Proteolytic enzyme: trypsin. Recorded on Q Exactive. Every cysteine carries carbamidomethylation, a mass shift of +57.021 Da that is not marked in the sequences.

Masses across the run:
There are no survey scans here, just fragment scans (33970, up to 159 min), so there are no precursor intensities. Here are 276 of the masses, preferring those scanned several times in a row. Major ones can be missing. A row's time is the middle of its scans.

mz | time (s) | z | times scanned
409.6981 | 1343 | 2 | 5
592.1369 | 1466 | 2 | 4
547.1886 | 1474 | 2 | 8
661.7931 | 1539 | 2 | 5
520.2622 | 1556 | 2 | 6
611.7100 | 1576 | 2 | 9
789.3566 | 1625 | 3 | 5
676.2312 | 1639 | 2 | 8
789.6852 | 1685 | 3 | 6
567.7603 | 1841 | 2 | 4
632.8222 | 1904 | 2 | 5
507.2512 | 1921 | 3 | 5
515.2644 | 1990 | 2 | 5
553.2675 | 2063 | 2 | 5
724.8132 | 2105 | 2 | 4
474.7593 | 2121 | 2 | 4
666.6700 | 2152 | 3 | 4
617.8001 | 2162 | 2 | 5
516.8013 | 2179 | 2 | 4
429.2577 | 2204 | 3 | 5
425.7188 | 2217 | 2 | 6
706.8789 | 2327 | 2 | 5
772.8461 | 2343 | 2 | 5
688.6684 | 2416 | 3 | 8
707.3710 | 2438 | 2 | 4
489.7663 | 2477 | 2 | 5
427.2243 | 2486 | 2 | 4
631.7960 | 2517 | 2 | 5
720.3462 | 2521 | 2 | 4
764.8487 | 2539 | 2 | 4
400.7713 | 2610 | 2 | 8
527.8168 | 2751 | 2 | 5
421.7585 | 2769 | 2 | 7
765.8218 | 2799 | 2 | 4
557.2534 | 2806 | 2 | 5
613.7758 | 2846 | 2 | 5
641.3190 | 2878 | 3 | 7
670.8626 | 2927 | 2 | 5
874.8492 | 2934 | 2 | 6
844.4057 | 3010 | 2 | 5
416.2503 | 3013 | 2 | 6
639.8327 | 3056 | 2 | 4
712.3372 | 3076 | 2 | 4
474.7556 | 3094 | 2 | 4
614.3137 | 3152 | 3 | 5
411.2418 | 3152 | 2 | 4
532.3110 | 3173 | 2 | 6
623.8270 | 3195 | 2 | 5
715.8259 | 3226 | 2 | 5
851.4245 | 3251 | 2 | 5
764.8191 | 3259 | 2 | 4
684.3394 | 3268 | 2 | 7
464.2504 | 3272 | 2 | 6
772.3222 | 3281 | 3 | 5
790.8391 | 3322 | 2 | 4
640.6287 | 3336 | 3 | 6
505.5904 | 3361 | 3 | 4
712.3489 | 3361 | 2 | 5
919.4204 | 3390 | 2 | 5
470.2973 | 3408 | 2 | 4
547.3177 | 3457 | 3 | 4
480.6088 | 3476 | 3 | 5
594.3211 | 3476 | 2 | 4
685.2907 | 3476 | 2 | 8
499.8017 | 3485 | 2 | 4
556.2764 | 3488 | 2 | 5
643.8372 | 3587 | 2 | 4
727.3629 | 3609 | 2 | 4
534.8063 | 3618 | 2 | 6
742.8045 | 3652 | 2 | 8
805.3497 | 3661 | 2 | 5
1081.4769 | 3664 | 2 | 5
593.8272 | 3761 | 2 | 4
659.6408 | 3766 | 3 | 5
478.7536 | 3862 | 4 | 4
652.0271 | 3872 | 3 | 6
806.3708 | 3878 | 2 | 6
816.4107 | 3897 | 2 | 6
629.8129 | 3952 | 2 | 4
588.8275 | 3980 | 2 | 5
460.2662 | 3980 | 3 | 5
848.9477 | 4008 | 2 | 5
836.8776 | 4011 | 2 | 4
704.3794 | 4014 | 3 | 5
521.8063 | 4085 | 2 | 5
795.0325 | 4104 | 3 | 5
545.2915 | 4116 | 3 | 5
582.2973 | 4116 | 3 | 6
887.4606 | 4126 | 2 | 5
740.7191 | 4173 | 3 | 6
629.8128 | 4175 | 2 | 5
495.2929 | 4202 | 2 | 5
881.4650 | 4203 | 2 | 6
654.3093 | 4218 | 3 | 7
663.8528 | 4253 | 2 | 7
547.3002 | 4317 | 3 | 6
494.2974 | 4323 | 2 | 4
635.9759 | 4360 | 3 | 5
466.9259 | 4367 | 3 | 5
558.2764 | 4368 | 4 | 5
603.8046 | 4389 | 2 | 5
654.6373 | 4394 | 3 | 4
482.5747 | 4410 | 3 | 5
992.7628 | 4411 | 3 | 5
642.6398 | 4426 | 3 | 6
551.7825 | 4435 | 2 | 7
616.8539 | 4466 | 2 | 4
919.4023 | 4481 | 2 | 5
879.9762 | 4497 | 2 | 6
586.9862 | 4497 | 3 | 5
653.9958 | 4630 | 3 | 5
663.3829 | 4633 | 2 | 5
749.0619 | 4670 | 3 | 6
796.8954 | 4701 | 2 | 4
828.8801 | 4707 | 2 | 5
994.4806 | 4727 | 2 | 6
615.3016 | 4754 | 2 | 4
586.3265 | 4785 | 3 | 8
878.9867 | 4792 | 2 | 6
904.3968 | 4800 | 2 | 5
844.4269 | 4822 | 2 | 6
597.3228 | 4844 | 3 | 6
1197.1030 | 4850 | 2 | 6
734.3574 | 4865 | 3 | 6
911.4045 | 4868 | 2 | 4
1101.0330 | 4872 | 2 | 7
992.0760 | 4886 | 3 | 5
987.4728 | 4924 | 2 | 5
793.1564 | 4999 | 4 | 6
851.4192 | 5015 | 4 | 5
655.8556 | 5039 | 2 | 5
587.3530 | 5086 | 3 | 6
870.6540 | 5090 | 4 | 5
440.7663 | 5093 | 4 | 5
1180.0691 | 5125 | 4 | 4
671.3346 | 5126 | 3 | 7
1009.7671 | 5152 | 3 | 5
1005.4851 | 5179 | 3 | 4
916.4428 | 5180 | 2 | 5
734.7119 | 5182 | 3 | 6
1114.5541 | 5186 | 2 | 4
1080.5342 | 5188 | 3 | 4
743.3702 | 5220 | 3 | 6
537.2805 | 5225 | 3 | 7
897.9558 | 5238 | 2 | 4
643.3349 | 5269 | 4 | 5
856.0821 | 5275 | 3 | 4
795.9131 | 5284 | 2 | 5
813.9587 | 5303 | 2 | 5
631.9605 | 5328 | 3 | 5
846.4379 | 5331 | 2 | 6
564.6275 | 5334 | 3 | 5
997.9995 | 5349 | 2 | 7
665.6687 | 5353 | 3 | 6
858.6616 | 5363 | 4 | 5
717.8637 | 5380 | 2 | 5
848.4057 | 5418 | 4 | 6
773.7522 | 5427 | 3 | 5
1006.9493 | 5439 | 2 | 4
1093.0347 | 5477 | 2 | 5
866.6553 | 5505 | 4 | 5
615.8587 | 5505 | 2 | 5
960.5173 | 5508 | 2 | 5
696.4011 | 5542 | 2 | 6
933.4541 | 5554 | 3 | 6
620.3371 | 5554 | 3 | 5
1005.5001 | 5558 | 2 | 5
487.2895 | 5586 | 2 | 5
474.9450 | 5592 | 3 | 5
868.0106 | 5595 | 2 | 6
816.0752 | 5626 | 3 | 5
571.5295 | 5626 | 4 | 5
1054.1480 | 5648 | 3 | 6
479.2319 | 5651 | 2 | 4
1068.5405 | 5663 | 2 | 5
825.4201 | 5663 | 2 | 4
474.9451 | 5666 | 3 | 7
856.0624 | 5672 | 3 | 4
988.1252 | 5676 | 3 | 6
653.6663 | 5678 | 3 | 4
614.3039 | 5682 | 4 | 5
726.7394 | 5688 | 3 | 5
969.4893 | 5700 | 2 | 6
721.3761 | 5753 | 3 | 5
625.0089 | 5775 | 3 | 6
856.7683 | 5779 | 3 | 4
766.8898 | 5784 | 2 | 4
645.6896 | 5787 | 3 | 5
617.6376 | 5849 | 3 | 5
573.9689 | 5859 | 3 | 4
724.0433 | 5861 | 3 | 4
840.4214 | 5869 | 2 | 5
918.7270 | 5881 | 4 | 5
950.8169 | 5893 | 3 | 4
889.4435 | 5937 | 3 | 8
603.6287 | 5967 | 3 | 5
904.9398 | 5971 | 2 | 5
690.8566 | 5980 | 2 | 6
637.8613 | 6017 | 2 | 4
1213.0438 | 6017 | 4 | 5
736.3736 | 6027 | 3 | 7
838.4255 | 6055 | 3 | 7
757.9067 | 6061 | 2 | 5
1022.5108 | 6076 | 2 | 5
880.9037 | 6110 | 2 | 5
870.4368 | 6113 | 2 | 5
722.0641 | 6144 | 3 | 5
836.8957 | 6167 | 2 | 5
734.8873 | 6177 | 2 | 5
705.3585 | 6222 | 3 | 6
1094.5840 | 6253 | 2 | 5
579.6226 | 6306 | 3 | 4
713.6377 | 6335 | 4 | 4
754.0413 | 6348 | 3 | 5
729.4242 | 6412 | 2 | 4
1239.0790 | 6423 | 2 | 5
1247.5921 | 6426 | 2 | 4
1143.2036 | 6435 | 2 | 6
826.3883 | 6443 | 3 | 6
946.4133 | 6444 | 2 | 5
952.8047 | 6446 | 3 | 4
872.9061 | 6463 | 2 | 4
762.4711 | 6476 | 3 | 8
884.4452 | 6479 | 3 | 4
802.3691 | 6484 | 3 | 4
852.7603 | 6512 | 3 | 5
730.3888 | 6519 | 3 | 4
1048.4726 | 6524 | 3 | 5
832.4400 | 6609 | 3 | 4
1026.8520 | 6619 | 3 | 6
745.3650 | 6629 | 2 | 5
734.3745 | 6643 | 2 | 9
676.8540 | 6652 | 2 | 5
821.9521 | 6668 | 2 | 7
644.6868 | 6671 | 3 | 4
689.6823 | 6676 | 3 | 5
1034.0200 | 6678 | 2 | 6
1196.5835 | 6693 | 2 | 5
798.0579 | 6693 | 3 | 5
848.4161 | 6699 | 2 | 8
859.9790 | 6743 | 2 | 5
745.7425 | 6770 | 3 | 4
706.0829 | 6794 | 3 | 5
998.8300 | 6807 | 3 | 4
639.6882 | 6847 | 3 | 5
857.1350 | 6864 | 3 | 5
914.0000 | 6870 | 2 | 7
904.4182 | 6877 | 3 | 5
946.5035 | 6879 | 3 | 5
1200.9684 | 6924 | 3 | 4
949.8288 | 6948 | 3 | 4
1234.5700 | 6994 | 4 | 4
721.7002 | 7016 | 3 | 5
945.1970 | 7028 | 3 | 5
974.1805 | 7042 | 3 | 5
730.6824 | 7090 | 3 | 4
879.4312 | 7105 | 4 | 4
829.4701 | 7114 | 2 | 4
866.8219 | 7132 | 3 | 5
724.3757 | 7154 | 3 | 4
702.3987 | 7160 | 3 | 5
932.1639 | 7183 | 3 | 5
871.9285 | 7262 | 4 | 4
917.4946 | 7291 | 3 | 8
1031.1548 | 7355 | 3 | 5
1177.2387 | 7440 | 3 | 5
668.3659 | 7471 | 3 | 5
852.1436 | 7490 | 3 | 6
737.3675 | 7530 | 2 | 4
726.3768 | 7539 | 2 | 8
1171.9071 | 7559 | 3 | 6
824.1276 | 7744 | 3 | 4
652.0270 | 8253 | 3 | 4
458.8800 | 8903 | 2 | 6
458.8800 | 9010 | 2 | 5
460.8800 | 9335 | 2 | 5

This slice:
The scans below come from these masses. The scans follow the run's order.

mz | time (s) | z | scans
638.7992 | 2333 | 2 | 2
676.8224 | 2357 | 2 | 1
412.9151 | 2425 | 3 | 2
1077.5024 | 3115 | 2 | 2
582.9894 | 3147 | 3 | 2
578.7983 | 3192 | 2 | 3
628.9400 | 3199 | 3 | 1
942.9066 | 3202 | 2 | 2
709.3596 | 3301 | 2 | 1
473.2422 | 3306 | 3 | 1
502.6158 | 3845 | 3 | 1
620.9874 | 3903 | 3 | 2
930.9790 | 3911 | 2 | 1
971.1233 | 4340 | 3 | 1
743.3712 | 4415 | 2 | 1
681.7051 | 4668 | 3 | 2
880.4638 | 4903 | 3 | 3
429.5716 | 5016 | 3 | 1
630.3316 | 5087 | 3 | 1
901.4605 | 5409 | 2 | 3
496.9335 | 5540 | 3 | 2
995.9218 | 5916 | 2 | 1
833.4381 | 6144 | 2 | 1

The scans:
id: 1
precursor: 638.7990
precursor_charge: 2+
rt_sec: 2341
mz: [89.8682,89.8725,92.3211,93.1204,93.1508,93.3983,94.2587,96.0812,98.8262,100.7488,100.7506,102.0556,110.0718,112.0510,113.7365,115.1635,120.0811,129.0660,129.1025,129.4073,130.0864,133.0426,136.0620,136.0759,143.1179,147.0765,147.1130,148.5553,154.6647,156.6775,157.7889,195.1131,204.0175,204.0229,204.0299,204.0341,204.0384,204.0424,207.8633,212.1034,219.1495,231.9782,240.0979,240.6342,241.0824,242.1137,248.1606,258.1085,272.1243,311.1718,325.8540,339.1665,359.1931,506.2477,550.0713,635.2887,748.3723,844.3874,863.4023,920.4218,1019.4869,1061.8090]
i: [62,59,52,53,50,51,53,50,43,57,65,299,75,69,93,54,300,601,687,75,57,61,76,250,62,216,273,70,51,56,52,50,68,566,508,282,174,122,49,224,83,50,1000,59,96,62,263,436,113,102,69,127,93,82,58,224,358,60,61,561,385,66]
Peak identities: 147.1130 = y1 +K, 248.1606 = y2 +T, 506.2477 = y4 +EE, 635.2887 = y5 +E, 748.3723 = y6 +I, 863.4023 = y7 +D, 920.4218 = y8 +G, 1019.4869 = y9 +V, 258.1085 = b2 +EQ, 129.1025 = y1-H2O, 130.0864 = y1-NH3, 359.1931 = y3-H2O, 240.0979 = b2-H2O, 241.0824 = b2-NH3, 339.1665 = b3-H2O, 102.0556 = a1, 272.1243 = internal-VGD
Interpretation: EQVGDIEEETK [near certain, 99%]

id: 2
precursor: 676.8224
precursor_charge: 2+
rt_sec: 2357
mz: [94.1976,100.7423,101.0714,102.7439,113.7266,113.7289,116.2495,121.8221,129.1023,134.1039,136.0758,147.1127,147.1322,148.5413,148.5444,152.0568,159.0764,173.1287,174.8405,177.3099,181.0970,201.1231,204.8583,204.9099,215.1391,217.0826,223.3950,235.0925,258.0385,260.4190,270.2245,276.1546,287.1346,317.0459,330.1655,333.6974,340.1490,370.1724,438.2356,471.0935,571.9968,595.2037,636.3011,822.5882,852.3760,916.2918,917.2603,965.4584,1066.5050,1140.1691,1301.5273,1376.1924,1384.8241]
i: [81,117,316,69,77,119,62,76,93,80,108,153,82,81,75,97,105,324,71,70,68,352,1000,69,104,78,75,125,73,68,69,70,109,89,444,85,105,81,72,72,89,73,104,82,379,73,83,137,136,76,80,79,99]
Peak identities: 147.1127 = y1 +K, 276.1546 = y2 +E, 636.3011 = y6, 852.3760 = y8 +SE, 965.4584 = y9 +I, 1066.5050 = y10 +T, 159.0764 = b2 +TG, 287.1346 = b3 +Q, 129.1023 = y1-H2O, 370.1724 = b4-H2O, 101.0714 = immonium Q
Interpretation: TGQTISEASAMEK [near certain, 99%]

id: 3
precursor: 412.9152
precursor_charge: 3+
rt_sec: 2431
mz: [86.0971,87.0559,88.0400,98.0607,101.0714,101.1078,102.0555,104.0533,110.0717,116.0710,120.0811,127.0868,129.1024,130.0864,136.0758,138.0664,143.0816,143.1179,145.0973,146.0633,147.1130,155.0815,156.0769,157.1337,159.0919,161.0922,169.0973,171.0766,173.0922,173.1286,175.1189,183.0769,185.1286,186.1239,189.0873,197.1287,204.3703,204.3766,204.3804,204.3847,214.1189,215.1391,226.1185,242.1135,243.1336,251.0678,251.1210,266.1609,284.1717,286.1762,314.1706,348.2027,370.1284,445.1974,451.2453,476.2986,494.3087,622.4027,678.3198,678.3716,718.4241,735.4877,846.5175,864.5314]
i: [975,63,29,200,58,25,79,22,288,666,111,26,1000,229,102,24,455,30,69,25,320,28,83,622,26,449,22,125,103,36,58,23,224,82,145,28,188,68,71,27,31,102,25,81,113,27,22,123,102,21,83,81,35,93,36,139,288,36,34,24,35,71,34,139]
Peak identities: 147.1130 = y1 +K, 284.1717 = y2 +H, 494.3087 = y4 +PL, 622.4027 = y5 +K, 735.4877 = y6 +L, 864.5314 = y7 +E, 189.0873 = b2 +ST, 129.1024 = y1-H2O, 130.0864 = y1-NH3, 266.1609 = y2-H2O, 476.2986 = y4-H2O, 846.5175 = y7-H2O, 171.0766 = b2-H2O, 242.1135 = b3-H2O, 161.0922 = a2, 286.1762 = internal-TAI, 314.1706 = internal-AIE, 348.2027 = internal-PLH, 86.0971 = immonium L/I, 101.1078 = immonium K, 102.0555 = immonium E, 110.0717 = immonium H
Interpretation: STAIELKPLHK [near certain, 99%]

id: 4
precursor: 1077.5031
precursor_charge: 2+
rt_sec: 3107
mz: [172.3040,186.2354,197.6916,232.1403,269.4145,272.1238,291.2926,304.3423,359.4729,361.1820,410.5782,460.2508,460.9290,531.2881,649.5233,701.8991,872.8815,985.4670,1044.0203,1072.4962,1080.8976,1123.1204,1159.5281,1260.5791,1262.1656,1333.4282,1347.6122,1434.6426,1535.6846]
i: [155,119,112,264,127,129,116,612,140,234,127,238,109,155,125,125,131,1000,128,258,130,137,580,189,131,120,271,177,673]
Peak identities: 232.1403 = y2 +GR, 361.1820 = y3 +E, 460.2508 = y4 +V, 531.2881 = y5 +A, 985.4670 = y9, 1072.4962 = y10 +S, 1159.5281 = y11 +S, 1260.5791 = y12 +T, 1347.6122 = y13 +S, 1434.6426 = y14 +S, 1535.6846 = y15 +T, 272.1238 = internal-SSP
Interpretation: LSSPSFTSSTSSPNENAVEGR [near certain, 99%]

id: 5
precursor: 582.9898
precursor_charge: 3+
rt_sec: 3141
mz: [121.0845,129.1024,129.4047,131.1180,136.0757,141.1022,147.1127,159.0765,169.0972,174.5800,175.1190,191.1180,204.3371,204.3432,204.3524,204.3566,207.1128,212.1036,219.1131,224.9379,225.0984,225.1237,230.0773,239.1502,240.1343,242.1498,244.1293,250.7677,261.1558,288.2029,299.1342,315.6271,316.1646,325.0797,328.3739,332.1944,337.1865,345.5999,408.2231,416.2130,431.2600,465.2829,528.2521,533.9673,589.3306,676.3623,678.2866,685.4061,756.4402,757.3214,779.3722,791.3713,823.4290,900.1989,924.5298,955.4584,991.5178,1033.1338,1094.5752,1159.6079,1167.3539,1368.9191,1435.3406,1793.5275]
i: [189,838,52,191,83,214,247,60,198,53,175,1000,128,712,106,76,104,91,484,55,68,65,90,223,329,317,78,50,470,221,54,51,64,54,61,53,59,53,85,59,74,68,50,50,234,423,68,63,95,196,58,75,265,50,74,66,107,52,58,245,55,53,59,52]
Peak identities: 147.1127 = y1 +K, 261.1558 = y2 +N, 431.2600 = y4 +AV, 589.3306 = y6 +GT, 676.3623 = y7 +S, 823.4290 = y8 +F, 991.5178 = y10 +PA, 1159.6079 = y12 +PA, 219.1131 = b2 +AF, 332.1944 = b3 +I, 685.4061 = b6 +QKP, 756.4402 = b7 +A, 924.5298 = b9 +PA, 129.1024 = y1-H2O, 244.1293 = y2-NH3, 191.1180 = a2, 240.1343 = internal-APA, 316.1646 = internal-PAF, 337.1865 = internal-PAPA
Interpretation: AFIQKPAPAFSGTAVNK [near certain, 99%]

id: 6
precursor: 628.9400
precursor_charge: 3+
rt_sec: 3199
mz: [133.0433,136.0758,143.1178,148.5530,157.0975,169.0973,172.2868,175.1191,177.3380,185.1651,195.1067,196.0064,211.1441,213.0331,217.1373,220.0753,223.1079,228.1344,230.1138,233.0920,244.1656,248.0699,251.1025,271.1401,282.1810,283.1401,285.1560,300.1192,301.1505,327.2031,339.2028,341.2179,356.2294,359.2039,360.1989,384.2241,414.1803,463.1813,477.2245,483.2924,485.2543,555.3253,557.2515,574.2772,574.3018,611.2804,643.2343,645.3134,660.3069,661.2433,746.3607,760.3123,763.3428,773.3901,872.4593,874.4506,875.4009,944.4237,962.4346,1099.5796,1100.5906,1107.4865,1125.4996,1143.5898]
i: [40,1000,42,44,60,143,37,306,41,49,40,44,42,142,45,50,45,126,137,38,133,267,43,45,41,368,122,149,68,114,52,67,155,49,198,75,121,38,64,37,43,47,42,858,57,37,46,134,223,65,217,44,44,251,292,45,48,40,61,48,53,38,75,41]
Peak identities: 175.1191 = y1 +R, 477.2245 = y4 +ACA, 574.2772 = y5 +P, 645.3134 = y6 +A, 746.3607 = y7 +T, 875.4009 = y8 +E, 962.4346 = y9 +S, 1125.4996 = y10 +Y, 248.0699 = b2 +SC, 661.2433 = b6, 760.3123 = b7 +V, 557.2515 = y5-NH3, 944.4237 = y9-H2O, 1107.4865 = y10-H2O, 643.2343 = b6-H2O, 220.0753 = a2, 169.0973 = internal-PA, 223.1079 = internal-YS-CO, 233.0920 = internal-YS-H2O, 251.1025 = internal-YS, 283.1401 = internal-PAN, 414.1803 = internal-PANM, 133.0433 = immonium C(cam), 136.0758 = immonium Y
Interpretation: SCPANMVYSETAPACAR [near certain, 99%]

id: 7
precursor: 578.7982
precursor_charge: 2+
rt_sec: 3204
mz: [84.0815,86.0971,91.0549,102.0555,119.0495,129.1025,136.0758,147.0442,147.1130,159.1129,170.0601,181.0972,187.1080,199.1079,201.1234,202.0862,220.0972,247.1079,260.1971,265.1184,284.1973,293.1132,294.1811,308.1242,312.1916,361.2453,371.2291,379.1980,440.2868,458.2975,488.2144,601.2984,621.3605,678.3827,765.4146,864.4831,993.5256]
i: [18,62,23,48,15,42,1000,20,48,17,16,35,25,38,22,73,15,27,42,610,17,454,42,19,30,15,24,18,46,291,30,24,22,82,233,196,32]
Peak identities: 147.1130 = y1 +K, 260.1971 = y2 +I, 361.2453 = y3 +T, 458.2975 = y4 +P, 621.3605 = y5 +Y, 678.3827 = y6 +G, 765.4146 = y7 +S, 864.4831 = y8 +V, 993.5256 = y9 +E, 293.1132 = b2 +YE, 129.1025 = y1-H2O, 440.2868 = y4-H2O, 265.1184 = a2, 159.1129 = internal-VS-CO, 181.0972 = internal-PT-H2O, 187.1080 = internal-VS, 199.1079 = internal-PT, 294.1811 = internal-PTI-H2O, 308.1242 = internal-SGY, 312.1916 = internal-PTI, 84.0815 = immonium K-NH3, 86.0971 = immonium L/I, 102.0555 = immonium E, 136.0758 = immonium Y
Interpretation: YEVSGYPTIK [near certain, 99%]

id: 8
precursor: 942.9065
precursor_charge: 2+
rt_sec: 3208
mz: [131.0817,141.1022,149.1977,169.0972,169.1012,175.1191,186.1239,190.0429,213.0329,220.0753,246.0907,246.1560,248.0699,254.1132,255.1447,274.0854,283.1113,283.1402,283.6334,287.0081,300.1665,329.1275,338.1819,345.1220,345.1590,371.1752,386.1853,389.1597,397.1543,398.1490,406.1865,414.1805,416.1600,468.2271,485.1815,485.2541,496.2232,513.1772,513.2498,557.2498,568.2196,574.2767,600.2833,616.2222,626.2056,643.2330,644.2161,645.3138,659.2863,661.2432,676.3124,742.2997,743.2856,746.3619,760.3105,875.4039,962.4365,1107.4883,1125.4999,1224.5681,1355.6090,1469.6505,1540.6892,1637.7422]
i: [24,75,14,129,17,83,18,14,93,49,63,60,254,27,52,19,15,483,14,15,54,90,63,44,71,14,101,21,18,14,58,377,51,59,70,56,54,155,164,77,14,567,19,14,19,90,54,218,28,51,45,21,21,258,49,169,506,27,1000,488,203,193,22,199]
The same neutral mass as scan 6, in a different charge state and at about the same time. The peaks in common include that scan's b7, y1, y5, y6, y7, y8, y9 and y10.
Peak identities: 175.1191 = y1 +R, 246.1560 = y2 +A, 406.1865 = y3 +C, 574.2767 = y5 +PA, 645.3138 = y6 +A, 746.3619 = y7 +T, 875.4039 = y8 +E, 962.4365 = y9 +S, 1125.4999 = y10 +Y, 1224.5681 = y11 +V, 1355.6090 = y12 +M, 1469.6505 = y13 +N, 1540.6892 = y14 +A, 1637.7422 = y15 +P, 248.0699 = b2 +SC, 345.1220 = b3 +P, 416.1600 = b4 +A, 661.2432 = b6 +NM, 760.3105 = b7 +V, 389.1597 = y3-NH3, 557.2498 = y5-NH3, 1107.4883 = y10-H2O, 398.1490 = b4-H2O, 513.1772 = b5-NH3, 643.2330 = b6-H2O, 644.2161 = b6-NH3, 742.2997 = b7-H2O, 743.2856 = b7-NH3, 220.0753 = a2, 141.1022 = internal-PA-CO, 169.0972 = internal-PA, 246.0907 = internal-NM, 283.1402 = internal-PAN, 329.1275 = internal-CPA, 345.1590 = internal-NMV, 414.1805 = internal-PANM, 513.2498 = internal-PANMV, 676.3124 = internal-PANMVY
Interpretation: SCPANMVYSETAPACAR [near certain, 99%]

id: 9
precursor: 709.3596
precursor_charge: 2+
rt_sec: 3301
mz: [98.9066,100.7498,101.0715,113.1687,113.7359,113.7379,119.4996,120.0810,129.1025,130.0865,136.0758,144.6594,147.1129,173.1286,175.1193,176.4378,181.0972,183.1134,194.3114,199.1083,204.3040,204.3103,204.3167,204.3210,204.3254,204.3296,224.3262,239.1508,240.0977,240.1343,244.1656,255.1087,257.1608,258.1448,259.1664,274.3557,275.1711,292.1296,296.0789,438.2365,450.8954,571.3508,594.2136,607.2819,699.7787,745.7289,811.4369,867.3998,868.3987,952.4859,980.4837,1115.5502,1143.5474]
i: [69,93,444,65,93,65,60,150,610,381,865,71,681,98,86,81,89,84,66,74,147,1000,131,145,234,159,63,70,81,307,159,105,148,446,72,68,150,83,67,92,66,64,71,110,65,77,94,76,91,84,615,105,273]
Peak identities: 147.1129 = y1 +K, 275.1711 = y2 +Q, 438.2365 = y3 +Y, 811.4369 = y6 +PYL, 607.2819 = b5, 867.3998 = b7 +PY, 980.4837 = b8 +L, 1143.5474 = b9 +Y, 129.1025 = y1-H2O, 130.0865 = y1-NH3, 257.1608 = y2-H2O, 258.1448 = y2-NH3, 255.1087 = b2-NH3, 952.4859 = a8, 1115.5502 = a9, 181.0972 = internal-TP-H2O, 199.1083 = internal-TP, 292.1296 = internal-YQ, 101.0715 = immonium Q, 120.0810 = immonium F, 136.0758 = immonium Y
Interpretation: DRFSTPYLYQK [near certain, 99%]

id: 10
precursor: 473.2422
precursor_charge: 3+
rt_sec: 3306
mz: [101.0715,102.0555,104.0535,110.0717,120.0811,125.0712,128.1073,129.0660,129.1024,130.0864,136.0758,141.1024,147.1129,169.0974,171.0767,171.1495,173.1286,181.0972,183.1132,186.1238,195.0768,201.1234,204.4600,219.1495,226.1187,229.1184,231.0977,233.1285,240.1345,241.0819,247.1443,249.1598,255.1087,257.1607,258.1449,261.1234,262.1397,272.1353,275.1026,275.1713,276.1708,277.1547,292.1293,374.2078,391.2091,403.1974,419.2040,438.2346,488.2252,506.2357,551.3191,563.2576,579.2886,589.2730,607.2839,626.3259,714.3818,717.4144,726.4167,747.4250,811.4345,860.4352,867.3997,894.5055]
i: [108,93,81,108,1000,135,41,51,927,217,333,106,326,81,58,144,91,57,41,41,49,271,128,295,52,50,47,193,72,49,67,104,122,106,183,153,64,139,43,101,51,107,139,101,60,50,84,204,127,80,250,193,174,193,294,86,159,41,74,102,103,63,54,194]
The same neutral mass as scan 9, in a different charge state and at about the same time. Recurring here: scan 9's b5, b7, y1, y2, y3 and y6.
Peak identities: 147.1129 = y1 +K, 275.1713 = y2 +Q, 438.2346 = y3 +Y, 551.3191 = y4 +L, 714.3818 = y5 +Y, 811.4345 = y6 +P, 272.1353 = b2 +DR, 419.2040 = b3 +F, 506.2357 = b4 +S, 607.2839 = b5 +T, 867.3997 = b7 +PY, 129.1024 = y1-H2O, 130.0864 = y1-NH3, 257.1607 = y2-H2O, 258.1449 = y2-NH3, 255.1087 = b2-NH3, 488.2252 = b4-H2O, 589.2730 = b5-H2O, 391.2091 = a3, 579.2886 = a5, 233.1285 = internal-PY-CO, 249.1598 = internal-YL-CO, 261.1234 = internal-PY, 277.1547 = internal-YL, 292.1293 = internal-YQ, 374.2078 = internal-PYL, 101.0715 = immonium Q, 120.0811 = immonium F, 136.0758 = immonium Y
Interpretation: DRFSTPYLYQK [near certain, 99%]

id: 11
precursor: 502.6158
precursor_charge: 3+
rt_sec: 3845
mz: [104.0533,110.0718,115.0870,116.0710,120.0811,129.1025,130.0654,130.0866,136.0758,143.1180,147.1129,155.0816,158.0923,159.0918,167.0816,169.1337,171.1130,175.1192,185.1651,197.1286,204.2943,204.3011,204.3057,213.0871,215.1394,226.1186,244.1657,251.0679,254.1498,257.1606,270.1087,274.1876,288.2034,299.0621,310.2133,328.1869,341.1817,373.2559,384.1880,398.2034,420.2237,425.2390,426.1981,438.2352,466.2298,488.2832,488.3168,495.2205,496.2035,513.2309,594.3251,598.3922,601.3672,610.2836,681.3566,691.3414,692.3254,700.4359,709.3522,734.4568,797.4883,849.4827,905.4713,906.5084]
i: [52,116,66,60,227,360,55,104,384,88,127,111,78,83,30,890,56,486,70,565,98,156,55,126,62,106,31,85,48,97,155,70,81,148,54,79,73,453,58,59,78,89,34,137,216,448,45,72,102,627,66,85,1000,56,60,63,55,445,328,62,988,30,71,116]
Peak identities: 175.1192 = y1 +R, 274.1876 = y2 +V, 373.2559 = y3 +V, 488.2832 = y4 +D, 601.3672 = y5 +I, 700.4359 = y6 +V, 797.4883 = y7 +P, 341.1817 = b3 +DKP, 513.2309 = b5 +DG, 610.2836 = b6 +P, 709.3522 = b7 +V, 905.4713 = b9 +PV, 158.0923 = y1-NH3, 257.1606 = y2-NH3, 226.1186 = b2-H2O, 495.2205 = b5-H2O, 496.2035 = b5-NH3, 691.3414 = b7-H2O, 692.3254 = b7-NH3, 681.3566 = a7, 155.0816 = internal-GP, 169.1337 = internal-PV-CO, 197.1286 = internal-PV, 213.0871 = internal-PD, 254.1498 = internal-GPV, 270.1087 = internal-PDG, 310.2133 = internal-PVI, 328.1869 = internal-VID, 398.2034 = internal-KPDG, 425.2390 = internal-PVID, 466.2298 = internal-PDGPV
Interpretation: DKPDGPVPVIDVVR [near certain, 98%]

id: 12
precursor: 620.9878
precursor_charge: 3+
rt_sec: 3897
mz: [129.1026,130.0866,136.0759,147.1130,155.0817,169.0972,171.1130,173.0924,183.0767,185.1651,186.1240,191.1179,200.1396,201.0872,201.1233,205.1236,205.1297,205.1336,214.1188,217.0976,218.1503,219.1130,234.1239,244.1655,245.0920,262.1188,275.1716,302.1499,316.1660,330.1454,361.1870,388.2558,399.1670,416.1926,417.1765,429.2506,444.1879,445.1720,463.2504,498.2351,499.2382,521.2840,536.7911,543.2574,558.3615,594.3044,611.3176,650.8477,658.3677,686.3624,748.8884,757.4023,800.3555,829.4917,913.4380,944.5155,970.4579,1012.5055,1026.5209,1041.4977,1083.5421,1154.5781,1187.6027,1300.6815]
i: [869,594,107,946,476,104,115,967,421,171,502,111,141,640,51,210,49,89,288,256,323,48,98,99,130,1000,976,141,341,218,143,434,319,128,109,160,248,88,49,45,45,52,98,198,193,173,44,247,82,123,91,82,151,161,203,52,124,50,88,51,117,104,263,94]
Peak identities: 147.1130 = y1 +K, 218.1503 = y2 +A, 275.1716 = y3 +G, 388.2558 = y4 +I, 558.3615 = y6 +GI, 829.4917 = y8 +RD, 944.5155 = y9 +D, 536.7911 = y10 2+ +Q, 1187.6027 = y11 +D, 594.3044 = y11 2+, 1300.6815 = y12 +I, 650.8477 = y12 2+, 757.4023 = y14 2+ +NV, 201.0872 = b2 +EA, 129.1026 = y1-H2O, 130.0866 = y1-NH3, 200.1396 = y2-H2O, 201.1233 = y2-NH3, 748.8884 = y14-NH3 2+, 183.0767 = b2-H2O, 330.1454 = b3-H2O, 444.1879 = b4-H2O, 445.1720 = b4-NH3, 543.2574 = b5-H2O, 173.0924 = a2, 171.1130 = internal-GI, 186.1240 = internal-NV-CO, 191.1179 = internal-AF-CO, 214.1188 = internal-NV, 219.1130 = internal-AF, 234.1239 = internal-FN-CO, 262.1188 = internal-FN, 361.1870 = internal-FNV
Interpretation: EAFNVIDQDRDGIIGAK [near certain, 99%]

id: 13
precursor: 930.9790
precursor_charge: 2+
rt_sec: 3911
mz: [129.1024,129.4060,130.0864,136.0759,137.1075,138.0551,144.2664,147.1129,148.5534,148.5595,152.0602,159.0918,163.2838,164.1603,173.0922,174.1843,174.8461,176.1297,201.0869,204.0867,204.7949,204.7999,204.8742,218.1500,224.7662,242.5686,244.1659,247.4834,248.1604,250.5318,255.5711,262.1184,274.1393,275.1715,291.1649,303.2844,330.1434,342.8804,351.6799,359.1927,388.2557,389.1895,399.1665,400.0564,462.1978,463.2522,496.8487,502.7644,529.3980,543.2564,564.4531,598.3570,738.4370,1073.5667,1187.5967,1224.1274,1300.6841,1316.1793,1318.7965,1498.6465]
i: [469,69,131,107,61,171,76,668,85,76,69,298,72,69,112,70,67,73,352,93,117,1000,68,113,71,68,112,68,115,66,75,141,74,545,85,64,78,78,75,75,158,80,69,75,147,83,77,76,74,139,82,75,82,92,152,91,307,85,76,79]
The same neutral mass as scan 12, in a different charge state and at about the same time. Shared peaks include that scan's b2, y1, y2, y3, y4, y11 and y12.
Peak identities: 147.1129 = y1 +K, 218.1500 = y2 +A, 275.1715 = y3 +G, 388.2557 = y4 +I, 1187.5967 = y11, 1300.6841 = y12 +I, 201.0869 = b2 +EA, 462.1978 = b4 +FN, 129.1024 = y1-H2O, 130.0864 = y1-NH3, 330.1434 = b3-H2O, 543.2564 = b5-H2O, 173.0922 = a2
Interpretation: EAFNVIDQDRDGIIGAK [near certain, 99%]

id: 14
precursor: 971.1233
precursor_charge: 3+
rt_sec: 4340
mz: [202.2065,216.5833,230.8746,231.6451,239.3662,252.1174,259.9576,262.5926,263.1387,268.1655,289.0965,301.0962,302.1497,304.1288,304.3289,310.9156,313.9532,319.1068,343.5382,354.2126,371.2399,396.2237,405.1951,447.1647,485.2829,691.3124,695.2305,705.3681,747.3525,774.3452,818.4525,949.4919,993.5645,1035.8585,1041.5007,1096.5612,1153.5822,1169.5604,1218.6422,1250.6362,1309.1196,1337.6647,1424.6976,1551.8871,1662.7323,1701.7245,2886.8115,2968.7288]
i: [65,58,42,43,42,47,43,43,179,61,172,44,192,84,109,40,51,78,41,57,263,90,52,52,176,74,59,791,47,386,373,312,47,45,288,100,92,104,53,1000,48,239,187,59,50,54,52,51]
Peak identities: 371.2399 = y3 +PVR, 485.2829 = y4 +N, 705.3681 = y6 +GY, 818.4525 = y7 +I, 949.4919 = y8 +M, 1096.5612 = y9 +F, 1153.5822 = y10 +G, 1250.6362 = y11 +P, 1337.6647 = y12 +S, 1424.6976 = y13 +S, 774.3452 = b6, 1041.5007 = b9 +PGI, 1169.5604 = b10 +Q, 354.2126 = y3-NH3, 268.1655 = internal-PGI, 289.0965 = internal-CQ, 301.0962 = internal-CGT-H2O, 302.1497 = internal-PGF, 319.1068 = internal-CGT, 396.2237 = internal-QPGI, 447.1647 = internal-QCGT
Interpretation: KIDECQPGIQCGTSSPGFMIGYNPVR [near certain, 99%]

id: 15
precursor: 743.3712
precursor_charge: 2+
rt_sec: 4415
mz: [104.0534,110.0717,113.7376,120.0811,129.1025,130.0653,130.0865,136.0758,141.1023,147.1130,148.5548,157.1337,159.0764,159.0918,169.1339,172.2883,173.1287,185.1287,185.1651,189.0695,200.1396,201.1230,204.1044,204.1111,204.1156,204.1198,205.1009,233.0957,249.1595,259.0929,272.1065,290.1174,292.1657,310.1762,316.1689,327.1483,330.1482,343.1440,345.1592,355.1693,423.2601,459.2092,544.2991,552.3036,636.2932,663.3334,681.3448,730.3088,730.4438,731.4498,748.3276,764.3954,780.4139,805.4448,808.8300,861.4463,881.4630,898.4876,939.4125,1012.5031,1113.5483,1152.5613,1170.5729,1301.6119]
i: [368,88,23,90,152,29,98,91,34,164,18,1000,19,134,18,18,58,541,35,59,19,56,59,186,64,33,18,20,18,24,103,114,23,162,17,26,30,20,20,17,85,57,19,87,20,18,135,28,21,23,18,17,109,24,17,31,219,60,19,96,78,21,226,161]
Peak identities: 147.1130 = y1 +K, 310.1762 = y2 +Y, 423.2601 = y3 +I, 552.3036 = y4 +E, 681.3448 = y5 +E, 780.4139 = y6 +V, 881.4630 = y7 +T, 1012.5031 = y8 +M, 1113.5483 = y9 +T, 1170.5729 = y10 +G, 1301.6119 = y11 +M, 185.1287 = b2 +AI, 316.1689 = b3 +M, 129.1025 = y1-H2O, 130.0865 = y1-NH3, 292.1657 = y2-H2O, 663.3334 = y5-H2O, 1152.5613 = y10-H2O, 157.1337 = a2, 159.0764 = internal-GT, 173.1287 = internal-TV-CO, 189.0695 = internal-MG, 201.1230 = internal-TV, 205.1009 = internal-TM-CO, 233.0957 = internal-TM, 259.0929 = internal-EE, 272.1065 = internal-MGT-H2O, 290.1174 = internal-MGT, 459.2092 = internal-TVEE, 104.0534 = immonium M, 136.0758 = immonium Y
Interpretation: AIMGTMTVEEIYK [near certain, 99%]

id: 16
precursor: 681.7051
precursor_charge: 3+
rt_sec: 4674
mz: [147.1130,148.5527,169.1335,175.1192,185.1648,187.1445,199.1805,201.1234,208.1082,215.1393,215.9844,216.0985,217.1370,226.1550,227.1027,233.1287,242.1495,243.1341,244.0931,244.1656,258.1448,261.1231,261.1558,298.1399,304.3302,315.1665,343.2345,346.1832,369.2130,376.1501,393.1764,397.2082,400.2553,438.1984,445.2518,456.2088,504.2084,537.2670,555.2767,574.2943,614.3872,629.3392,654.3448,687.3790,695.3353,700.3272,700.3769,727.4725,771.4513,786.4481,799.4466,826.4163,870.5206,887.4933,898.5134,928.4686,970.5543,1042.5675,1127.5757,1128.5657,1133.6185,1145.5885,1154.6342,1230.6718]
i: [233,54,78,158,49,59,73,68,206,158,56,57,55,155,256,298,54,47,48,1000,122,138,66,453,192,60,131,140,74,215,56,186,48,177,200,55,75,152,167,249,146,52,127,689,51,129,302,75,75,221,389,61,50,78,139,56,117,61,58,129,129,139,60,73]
Peak identities: 175.1192 = y1 +R, 346.1832 = y3 +NG, 445.2518 = y4 +V, 574.2943 = y5 +E, 687.3790 = y6 +L, 786.4481 = y7 +V, 887.4933 = y8 +T, 1145.5885 = y11 +GSN, 629.3392 = b5, 700.3769 = b6 +A, 799.4466 = b7 +V, 898.5134 = b8 +V, 1042.5675 = b10 +GS, 1127.5757 = y11-H2O, 1128.5657 = y11-NH3, 233.1287 = b4-NH3 2+, 771.4513 = a7, 870.5206 = a8, 315.1665 = internal-NTV
Interpretation: DRIPFAVVGSNTVLEVNGR [near certain, 99%]

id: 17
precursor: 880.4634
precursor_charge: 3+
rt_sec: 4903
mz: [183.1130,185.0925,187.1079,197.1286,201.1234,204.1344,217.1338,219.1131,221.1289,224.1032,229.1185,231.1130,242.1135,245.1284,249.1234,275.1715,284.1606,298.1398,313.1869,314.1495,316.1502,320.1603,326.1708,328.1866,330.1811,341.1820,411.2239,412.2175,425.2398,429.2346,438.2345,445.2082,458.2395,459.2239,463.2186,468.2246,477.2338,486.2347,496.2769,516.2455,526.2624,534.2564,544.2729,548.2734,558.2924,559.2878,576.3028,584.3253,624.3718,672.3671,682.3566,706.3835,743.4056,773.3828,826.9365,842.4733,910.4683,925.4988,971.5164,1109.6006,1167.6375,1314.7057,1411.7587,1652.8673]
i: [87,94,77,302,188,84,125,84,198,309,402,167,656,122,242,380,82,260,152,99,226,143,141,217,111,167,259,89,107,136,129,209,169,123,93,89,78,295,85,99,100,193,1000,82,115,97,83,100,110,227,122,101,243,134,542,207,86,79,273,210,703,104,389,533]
Peak identities: 204.1344 = y2 +GK, 275.1715 = y3 +A, 544.2729 = y6 +PGD, 672.3671 = y7 +K, 743.4056 = y8 +A, 842.4733 = y9 +V, 971.5164 = y10 +E, 1167.6375 = y12 +PV, 584.3253 = y12 2+, 1314.7057 = y13 +F, 1411.7587 = y14 +P, 706.3835 = y14 2+, 1652.8673 = y17 +PGS, 826.9365 = y17 2+, 229.1185 = b2 +ID, 328.1866 = b3 +V, 429.2346 = b4 +T, 576.3028 = b5 +F, 187.1079 = y2-NH3, 526.2624 = y6-H2O, 411.2239 = b4-H2O, 558.2924 = b5-H2O, 773.3828 = b8-H2O, 201.1234 = a2, 185.0925 = internal-SP, 197.1286 = internal-PV, 217.1338 = internal-PF-CO, 219.1131 = internal-FA, 221.1289 = internal-TF-CO, 224.1032 = internal-GSP-H2O, 231.1130 = internal-TF-H2O, 242.1135 = internal-GSP, 245.1284 = internal-PF, 249.1234 = internal-TF, 284.1606 = internal-SPV, 298.1398 = internal-DVT-H2O, 316.1502 = internal-DVT, 320.1603 = internal-TFA, 326.1708 = internal-PVE, 341.1820 = internal-GSPV, 425.2398 = internal-PVEV, 438.2345 = internal-PVPGS, 463.2186 = internal-DVTF, 486.2347 = internal-PGSPF, 496.2769 = internal-PVEVA, 624.3718 = internal-PVEVAK
Interpretation: IDVTFAGSPVPGSPFPVEVAKPGDAGK [near certain, 99%]

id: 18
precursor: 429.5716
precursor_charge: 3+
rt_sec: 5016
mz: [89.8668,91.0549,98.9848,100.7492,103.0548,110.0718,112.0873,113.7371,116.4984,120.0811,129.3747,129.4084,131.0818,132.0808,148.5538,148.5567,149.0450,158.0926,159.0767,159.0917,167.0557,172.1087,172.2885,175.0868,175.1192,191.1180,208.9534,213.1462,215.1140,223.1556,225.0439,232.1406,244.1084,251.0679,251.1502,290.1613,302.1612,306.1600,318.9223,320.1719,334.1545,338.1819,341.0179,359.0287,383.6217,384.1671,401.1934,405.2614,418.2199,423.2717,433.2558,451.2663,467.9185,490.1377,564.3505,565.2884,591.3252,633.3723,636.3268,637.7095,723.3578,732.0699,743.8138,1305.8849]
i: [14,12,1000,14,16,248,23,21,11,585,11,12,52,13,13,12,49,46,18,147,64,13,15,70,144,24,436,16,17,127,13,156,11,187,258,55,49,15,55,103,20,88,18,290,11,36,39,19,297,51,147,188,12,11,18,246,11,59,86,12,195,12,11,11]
Peak identities: 175.1192 = y1 +R, 232.1406 = y2 +G, 418.2199 = y3 +W, 565.2884 = y4 +F, 636.3268 = y5 +A, 723.3578 = y6 +S, 251.1502 = b2 +HI, 338.1819 = b3 +S, 451.2663 = b4 +I, 564.3505 = b5 +I, 158.0926 = y1-NH3, 215.1140 = y2-NH3, 401.1934 = y3-NH3, 320.1719 = b3-H2O, 433.2558 = b4-H2O, 633.3723 = b6-H2O, 223.1556 = a2, 423.2717 = a4, 131.0818 = internal-SA-CO, 159.0767 = internal-SA, 244.1084 = internal-WG, 306.1600 = internal-FW-CO, 334.1545 = internal-FW, 110.0718 = immonium H, 112.0873 = immonium R-NH3, 120.0811 = immonium F, 159.0917 = immonium W
Interpretation: HISIISAFWGR [near certain, 99%]

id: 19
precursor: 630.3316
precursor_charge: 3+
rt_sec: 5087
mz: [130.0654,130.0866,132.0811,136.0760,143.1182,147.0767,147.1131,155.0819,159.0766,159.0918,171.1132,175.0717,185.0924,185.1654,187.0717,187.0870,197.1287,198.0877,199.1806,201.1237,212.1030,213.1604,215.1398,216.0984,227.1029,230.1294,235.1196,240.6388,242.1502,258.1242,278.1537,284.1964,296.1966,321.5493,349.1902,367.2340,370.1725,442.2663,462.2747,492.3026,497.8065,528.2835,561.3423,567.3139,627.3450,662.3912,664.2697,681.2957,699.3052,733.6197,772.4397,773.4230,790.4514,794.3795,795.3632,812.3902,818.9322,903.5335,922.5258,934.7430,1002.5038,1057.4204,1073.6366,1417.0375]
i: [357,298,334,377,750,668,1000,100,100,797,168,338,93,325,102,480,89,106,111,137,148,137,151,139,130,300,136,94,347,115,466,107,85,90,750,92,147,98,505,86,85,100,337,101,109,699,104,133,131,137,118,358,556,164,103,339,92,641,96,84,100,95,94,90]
Peak identities: 147.1131 = y1 +K, 278.1537 = y2 +M, 349.1902 = y3 +A, 462.2747 = y4 +I, 561.3423 = y5 +V, 662.3912 = y6 +T, 790.4514 = y7 +Q, 903.5335 = y8 +L, 1073.6366 = y10 +GL, 175.0717 = b2 +SS, 130.0866 = y1-NH3, 772.4397 = y7-H2O, 773.4230 = y7-NH3, 147.0767 = a2, 143.1182 = internal-GL-CO, 155.0819 = internal-PG, 159.0766 = internal-GT, 171.1132 = internal-GL, 185.0924 = internal-SP, 185.1654 = internal-VI-CO, 198.0877 = internal-SQ-H2O, 201.1237 = internal-TV, 213.1604 = internal-VI, 216.0984 = internal-SQ, 242.1502 = internal-LQ, 284.1964 = internal-GLL, 370.1725 = internal-PGSQ, 442.2663 = internal-LQTV
Interpretation: SSPGSQNGTGLLQTVIAMK [near certain, 99%]

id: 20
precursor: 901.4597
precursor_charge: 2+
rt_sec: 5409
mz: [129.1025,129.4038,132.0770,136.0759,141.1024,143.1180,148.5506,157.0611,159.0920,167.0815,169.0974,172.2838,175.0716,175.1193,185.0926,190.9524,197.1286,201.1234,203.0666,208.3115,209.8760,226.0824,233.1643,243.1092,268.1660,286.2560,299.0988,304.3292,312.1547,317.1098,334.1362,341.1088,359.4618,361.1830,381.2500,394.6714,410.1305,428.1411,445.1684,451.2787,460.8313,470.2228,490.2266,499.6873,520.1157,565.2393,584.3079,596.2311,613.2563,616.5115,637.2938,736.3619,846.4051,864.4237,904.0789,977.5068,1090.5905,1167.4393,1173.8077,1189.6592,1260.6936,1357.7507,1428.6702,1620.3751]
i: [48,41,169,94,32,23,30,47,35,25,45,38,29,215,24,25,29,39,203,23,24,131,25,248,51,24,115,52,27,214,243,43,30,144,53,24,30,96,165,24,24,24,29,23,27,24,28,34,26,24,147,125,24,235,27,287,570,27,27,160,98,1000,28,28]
Peak identities: 175.1193 = y1 +R, 361.1830 = y3 +GE, 490.2266 = y4 +E, 637.2938 = y5 +F, 736.3619 = y6 +V, 864.4237 = y7 +Q, 977.5068 = y8 +I, 1090.5905 = y9 +L, 1189.6592 = y10 +V, 1260.6936 = y11 +A, 1357.7507 = y12 +P, 203.0666 = b2 +SD, 317.1098 = b3 +N, 445.1684 = b4 +Q, 613.2563 = b6 +PA, 846.4051 = y7-H2O, 299.0988 = b3-H2O, 428.1411 = b4-NH3, 596.2311 = b6-NH3, 175.0716 = a2, 141.1024 = internal-PA-CO, 169.0974 = internal-PA, 243.1092 = internal-NQ, 268.1660 = internal-PAV, 381.2500 = internal-PAVL
Interpretation: SDNQPAVLIQVFEGER [near certain, 99%]

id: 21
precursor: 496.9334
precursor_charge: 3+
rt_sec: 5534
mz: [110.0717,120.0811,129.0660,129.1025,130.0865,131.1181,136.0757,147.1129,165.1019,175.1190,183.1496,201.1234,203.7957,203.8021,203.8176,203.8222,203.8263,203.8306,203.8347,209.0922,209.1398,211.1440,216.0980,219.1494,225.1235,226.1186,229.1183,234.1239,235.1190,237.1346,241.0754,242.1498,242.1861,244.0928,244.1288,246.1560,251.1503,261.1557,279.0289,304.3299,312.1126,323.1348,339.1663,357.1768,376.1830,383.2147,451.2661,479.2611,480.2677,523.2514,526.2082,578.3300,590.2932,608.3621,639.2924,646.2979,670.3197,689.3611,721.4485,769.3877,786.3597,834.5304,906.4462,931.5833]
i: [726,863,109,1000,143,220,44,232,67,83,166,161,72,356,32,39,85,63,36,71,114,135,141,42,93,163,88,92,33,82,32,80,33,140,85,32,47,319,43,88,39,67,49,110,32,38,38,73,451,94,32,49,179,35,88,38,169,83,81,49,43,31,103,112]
Peak identities: 147.1129 = y1 +K, 261.1557 = y2 +N, 376.1830 = y3 +D, 523.2514 = y4 +F, 670.3197 = y5 +F, 769.3877 = y6 +V, 906.4462 = y7 +H, 242.1498 = b2 +IQ, 357.1768 = b3 +D, 129.1025 = y1-H2O, 130.0865 = y1-NH3, 244.1288 = y2-NH3, 225.1235 = b2-NH3, 339.1663 = b3-H2O, 479.2611 = internal-DLLH, 110.0717 = immonium H, 120.0811 = immonium F
Interpretation: IQDLLHVFFDNK [near certain, 99%]

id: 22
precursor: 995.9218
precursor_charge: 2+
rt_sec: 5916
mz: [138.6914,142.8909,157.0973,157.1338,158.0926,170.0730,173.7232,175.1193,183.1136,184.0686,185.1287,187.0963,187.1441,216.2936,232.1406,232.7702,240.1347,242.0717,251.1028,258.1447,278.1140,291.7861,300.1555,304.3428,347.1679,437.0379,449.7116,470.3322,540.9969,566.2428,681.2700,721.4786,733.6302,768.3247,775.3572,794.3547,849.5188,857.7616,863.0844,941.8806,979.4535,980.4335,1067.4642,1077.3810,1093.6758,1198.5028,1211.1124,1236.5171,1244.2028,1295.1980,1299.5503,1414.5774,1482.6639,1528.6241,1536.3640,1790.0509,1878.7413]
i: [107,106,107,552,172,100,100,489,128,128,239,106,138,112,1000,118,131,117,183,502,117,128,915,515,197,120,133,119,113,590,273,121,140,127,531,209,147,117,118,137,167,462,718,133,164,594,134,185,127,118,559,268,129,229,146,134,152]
Peak identities: 175.1193 = y1 +R, 566.2428 = y4 +MME, 681.2700 = y5 +D, 794.3547 = y6 +L, 980.4335 = y7 +W, 1067.4642 = y8 +S, 1198.5028 = y9 +M, 1299.5503 = y10 +T, 1414.5774 = y11 +D, 1528.6241 = y12 +N, 185.1287 = b2 +IA, 300.1555 = b3 +D, 158.0926 = y1-NH3, 157.1338 = a2, 278.1140 = internal-YN
Interpretation: IADYNDTMSWLDMMER [near certain, 99%]

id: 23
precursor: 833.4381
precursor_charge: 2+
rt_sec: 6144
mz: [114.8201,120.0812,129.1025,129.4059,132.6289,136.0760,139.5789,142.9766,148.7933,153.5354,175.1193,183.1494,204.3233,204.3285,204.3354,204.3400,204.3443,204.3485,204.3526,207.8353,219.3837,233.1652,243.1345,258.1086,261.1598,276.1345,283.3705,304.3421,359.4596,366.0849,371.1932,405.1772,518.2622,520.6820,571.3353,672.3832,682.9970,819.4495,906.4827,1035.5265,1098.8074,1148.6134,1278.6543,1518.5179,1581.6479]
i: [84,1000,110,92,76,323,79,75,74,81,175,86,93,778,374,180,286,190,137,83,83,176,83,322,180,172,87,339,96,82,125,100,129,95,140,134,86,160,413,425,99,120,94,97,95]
Peak identities: 175.1193 = y1 +R, 571.3353 = y4 +PLW, 672.3832 = y5 +T, 819.4495 = y6 +F, 906.4827 = y7 +S, 1035.5265 = y8 +E, 1148.6134 = y9 +L, 261.1598 = b2 +LF, 518.2622 = b4 +QE, 233.1652 = a2, 371.1932 = internal-QEL, 405.1772 = internal-FQE, 120.0812 = immonium F
Interpretation: LFQELESFTPLWR [near certain, 99%]

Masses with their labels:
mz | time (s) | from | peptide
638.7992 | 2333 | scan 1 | EQVGDIEEETK
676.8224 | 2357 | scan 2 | TGQTISEASAMEK
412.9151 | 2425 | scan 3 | STAIELKPLHK
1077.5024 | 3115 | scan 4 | LSSPSFTSSTSSPNENAVEGR
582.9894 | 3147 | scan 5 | AFIQKPAPAFSGTAVNK
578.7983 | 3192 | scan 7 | YEVSGYPTIK
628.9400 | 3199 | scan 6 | SCPANMVYSETAPACAR
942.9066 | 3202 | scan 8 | SCPANMVYSETAPACAR
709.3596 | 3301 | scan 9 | DRFSTPYLYQK
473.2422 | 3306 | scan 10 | DRFSTPYLYQK
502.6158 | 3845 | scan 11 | DKPDGPVPVIDVVR
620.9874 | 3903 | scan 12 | EAFNVIDQDRDGIIGAK
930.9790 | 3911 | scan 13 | EAFNVIDQDRDGIIGAK
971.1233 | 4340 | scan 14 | KIDECQPGIQCGTSSPGFMIGYNPVR
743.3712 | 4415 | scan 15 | AIMGTMTVEEIYK
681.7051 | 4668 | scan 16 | DRIPFAVVGSNTVLEVNGR
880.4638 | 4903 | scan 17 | IDVTFAGSPVPGSPFPVEVAKPGDAGK
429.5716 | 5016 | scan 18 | HISIISAFWGR
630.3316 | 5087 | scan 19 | SSPGSQNGTGLLQTVIAMK
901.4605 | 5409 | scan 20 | SDNQPAVLIQVFEGER
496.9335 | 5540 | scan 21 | IQDLLHVFFDNK
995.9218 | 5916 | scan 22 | IADYNDTMSWLDMMER
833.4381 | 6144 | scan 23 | LFQELESFTPLWR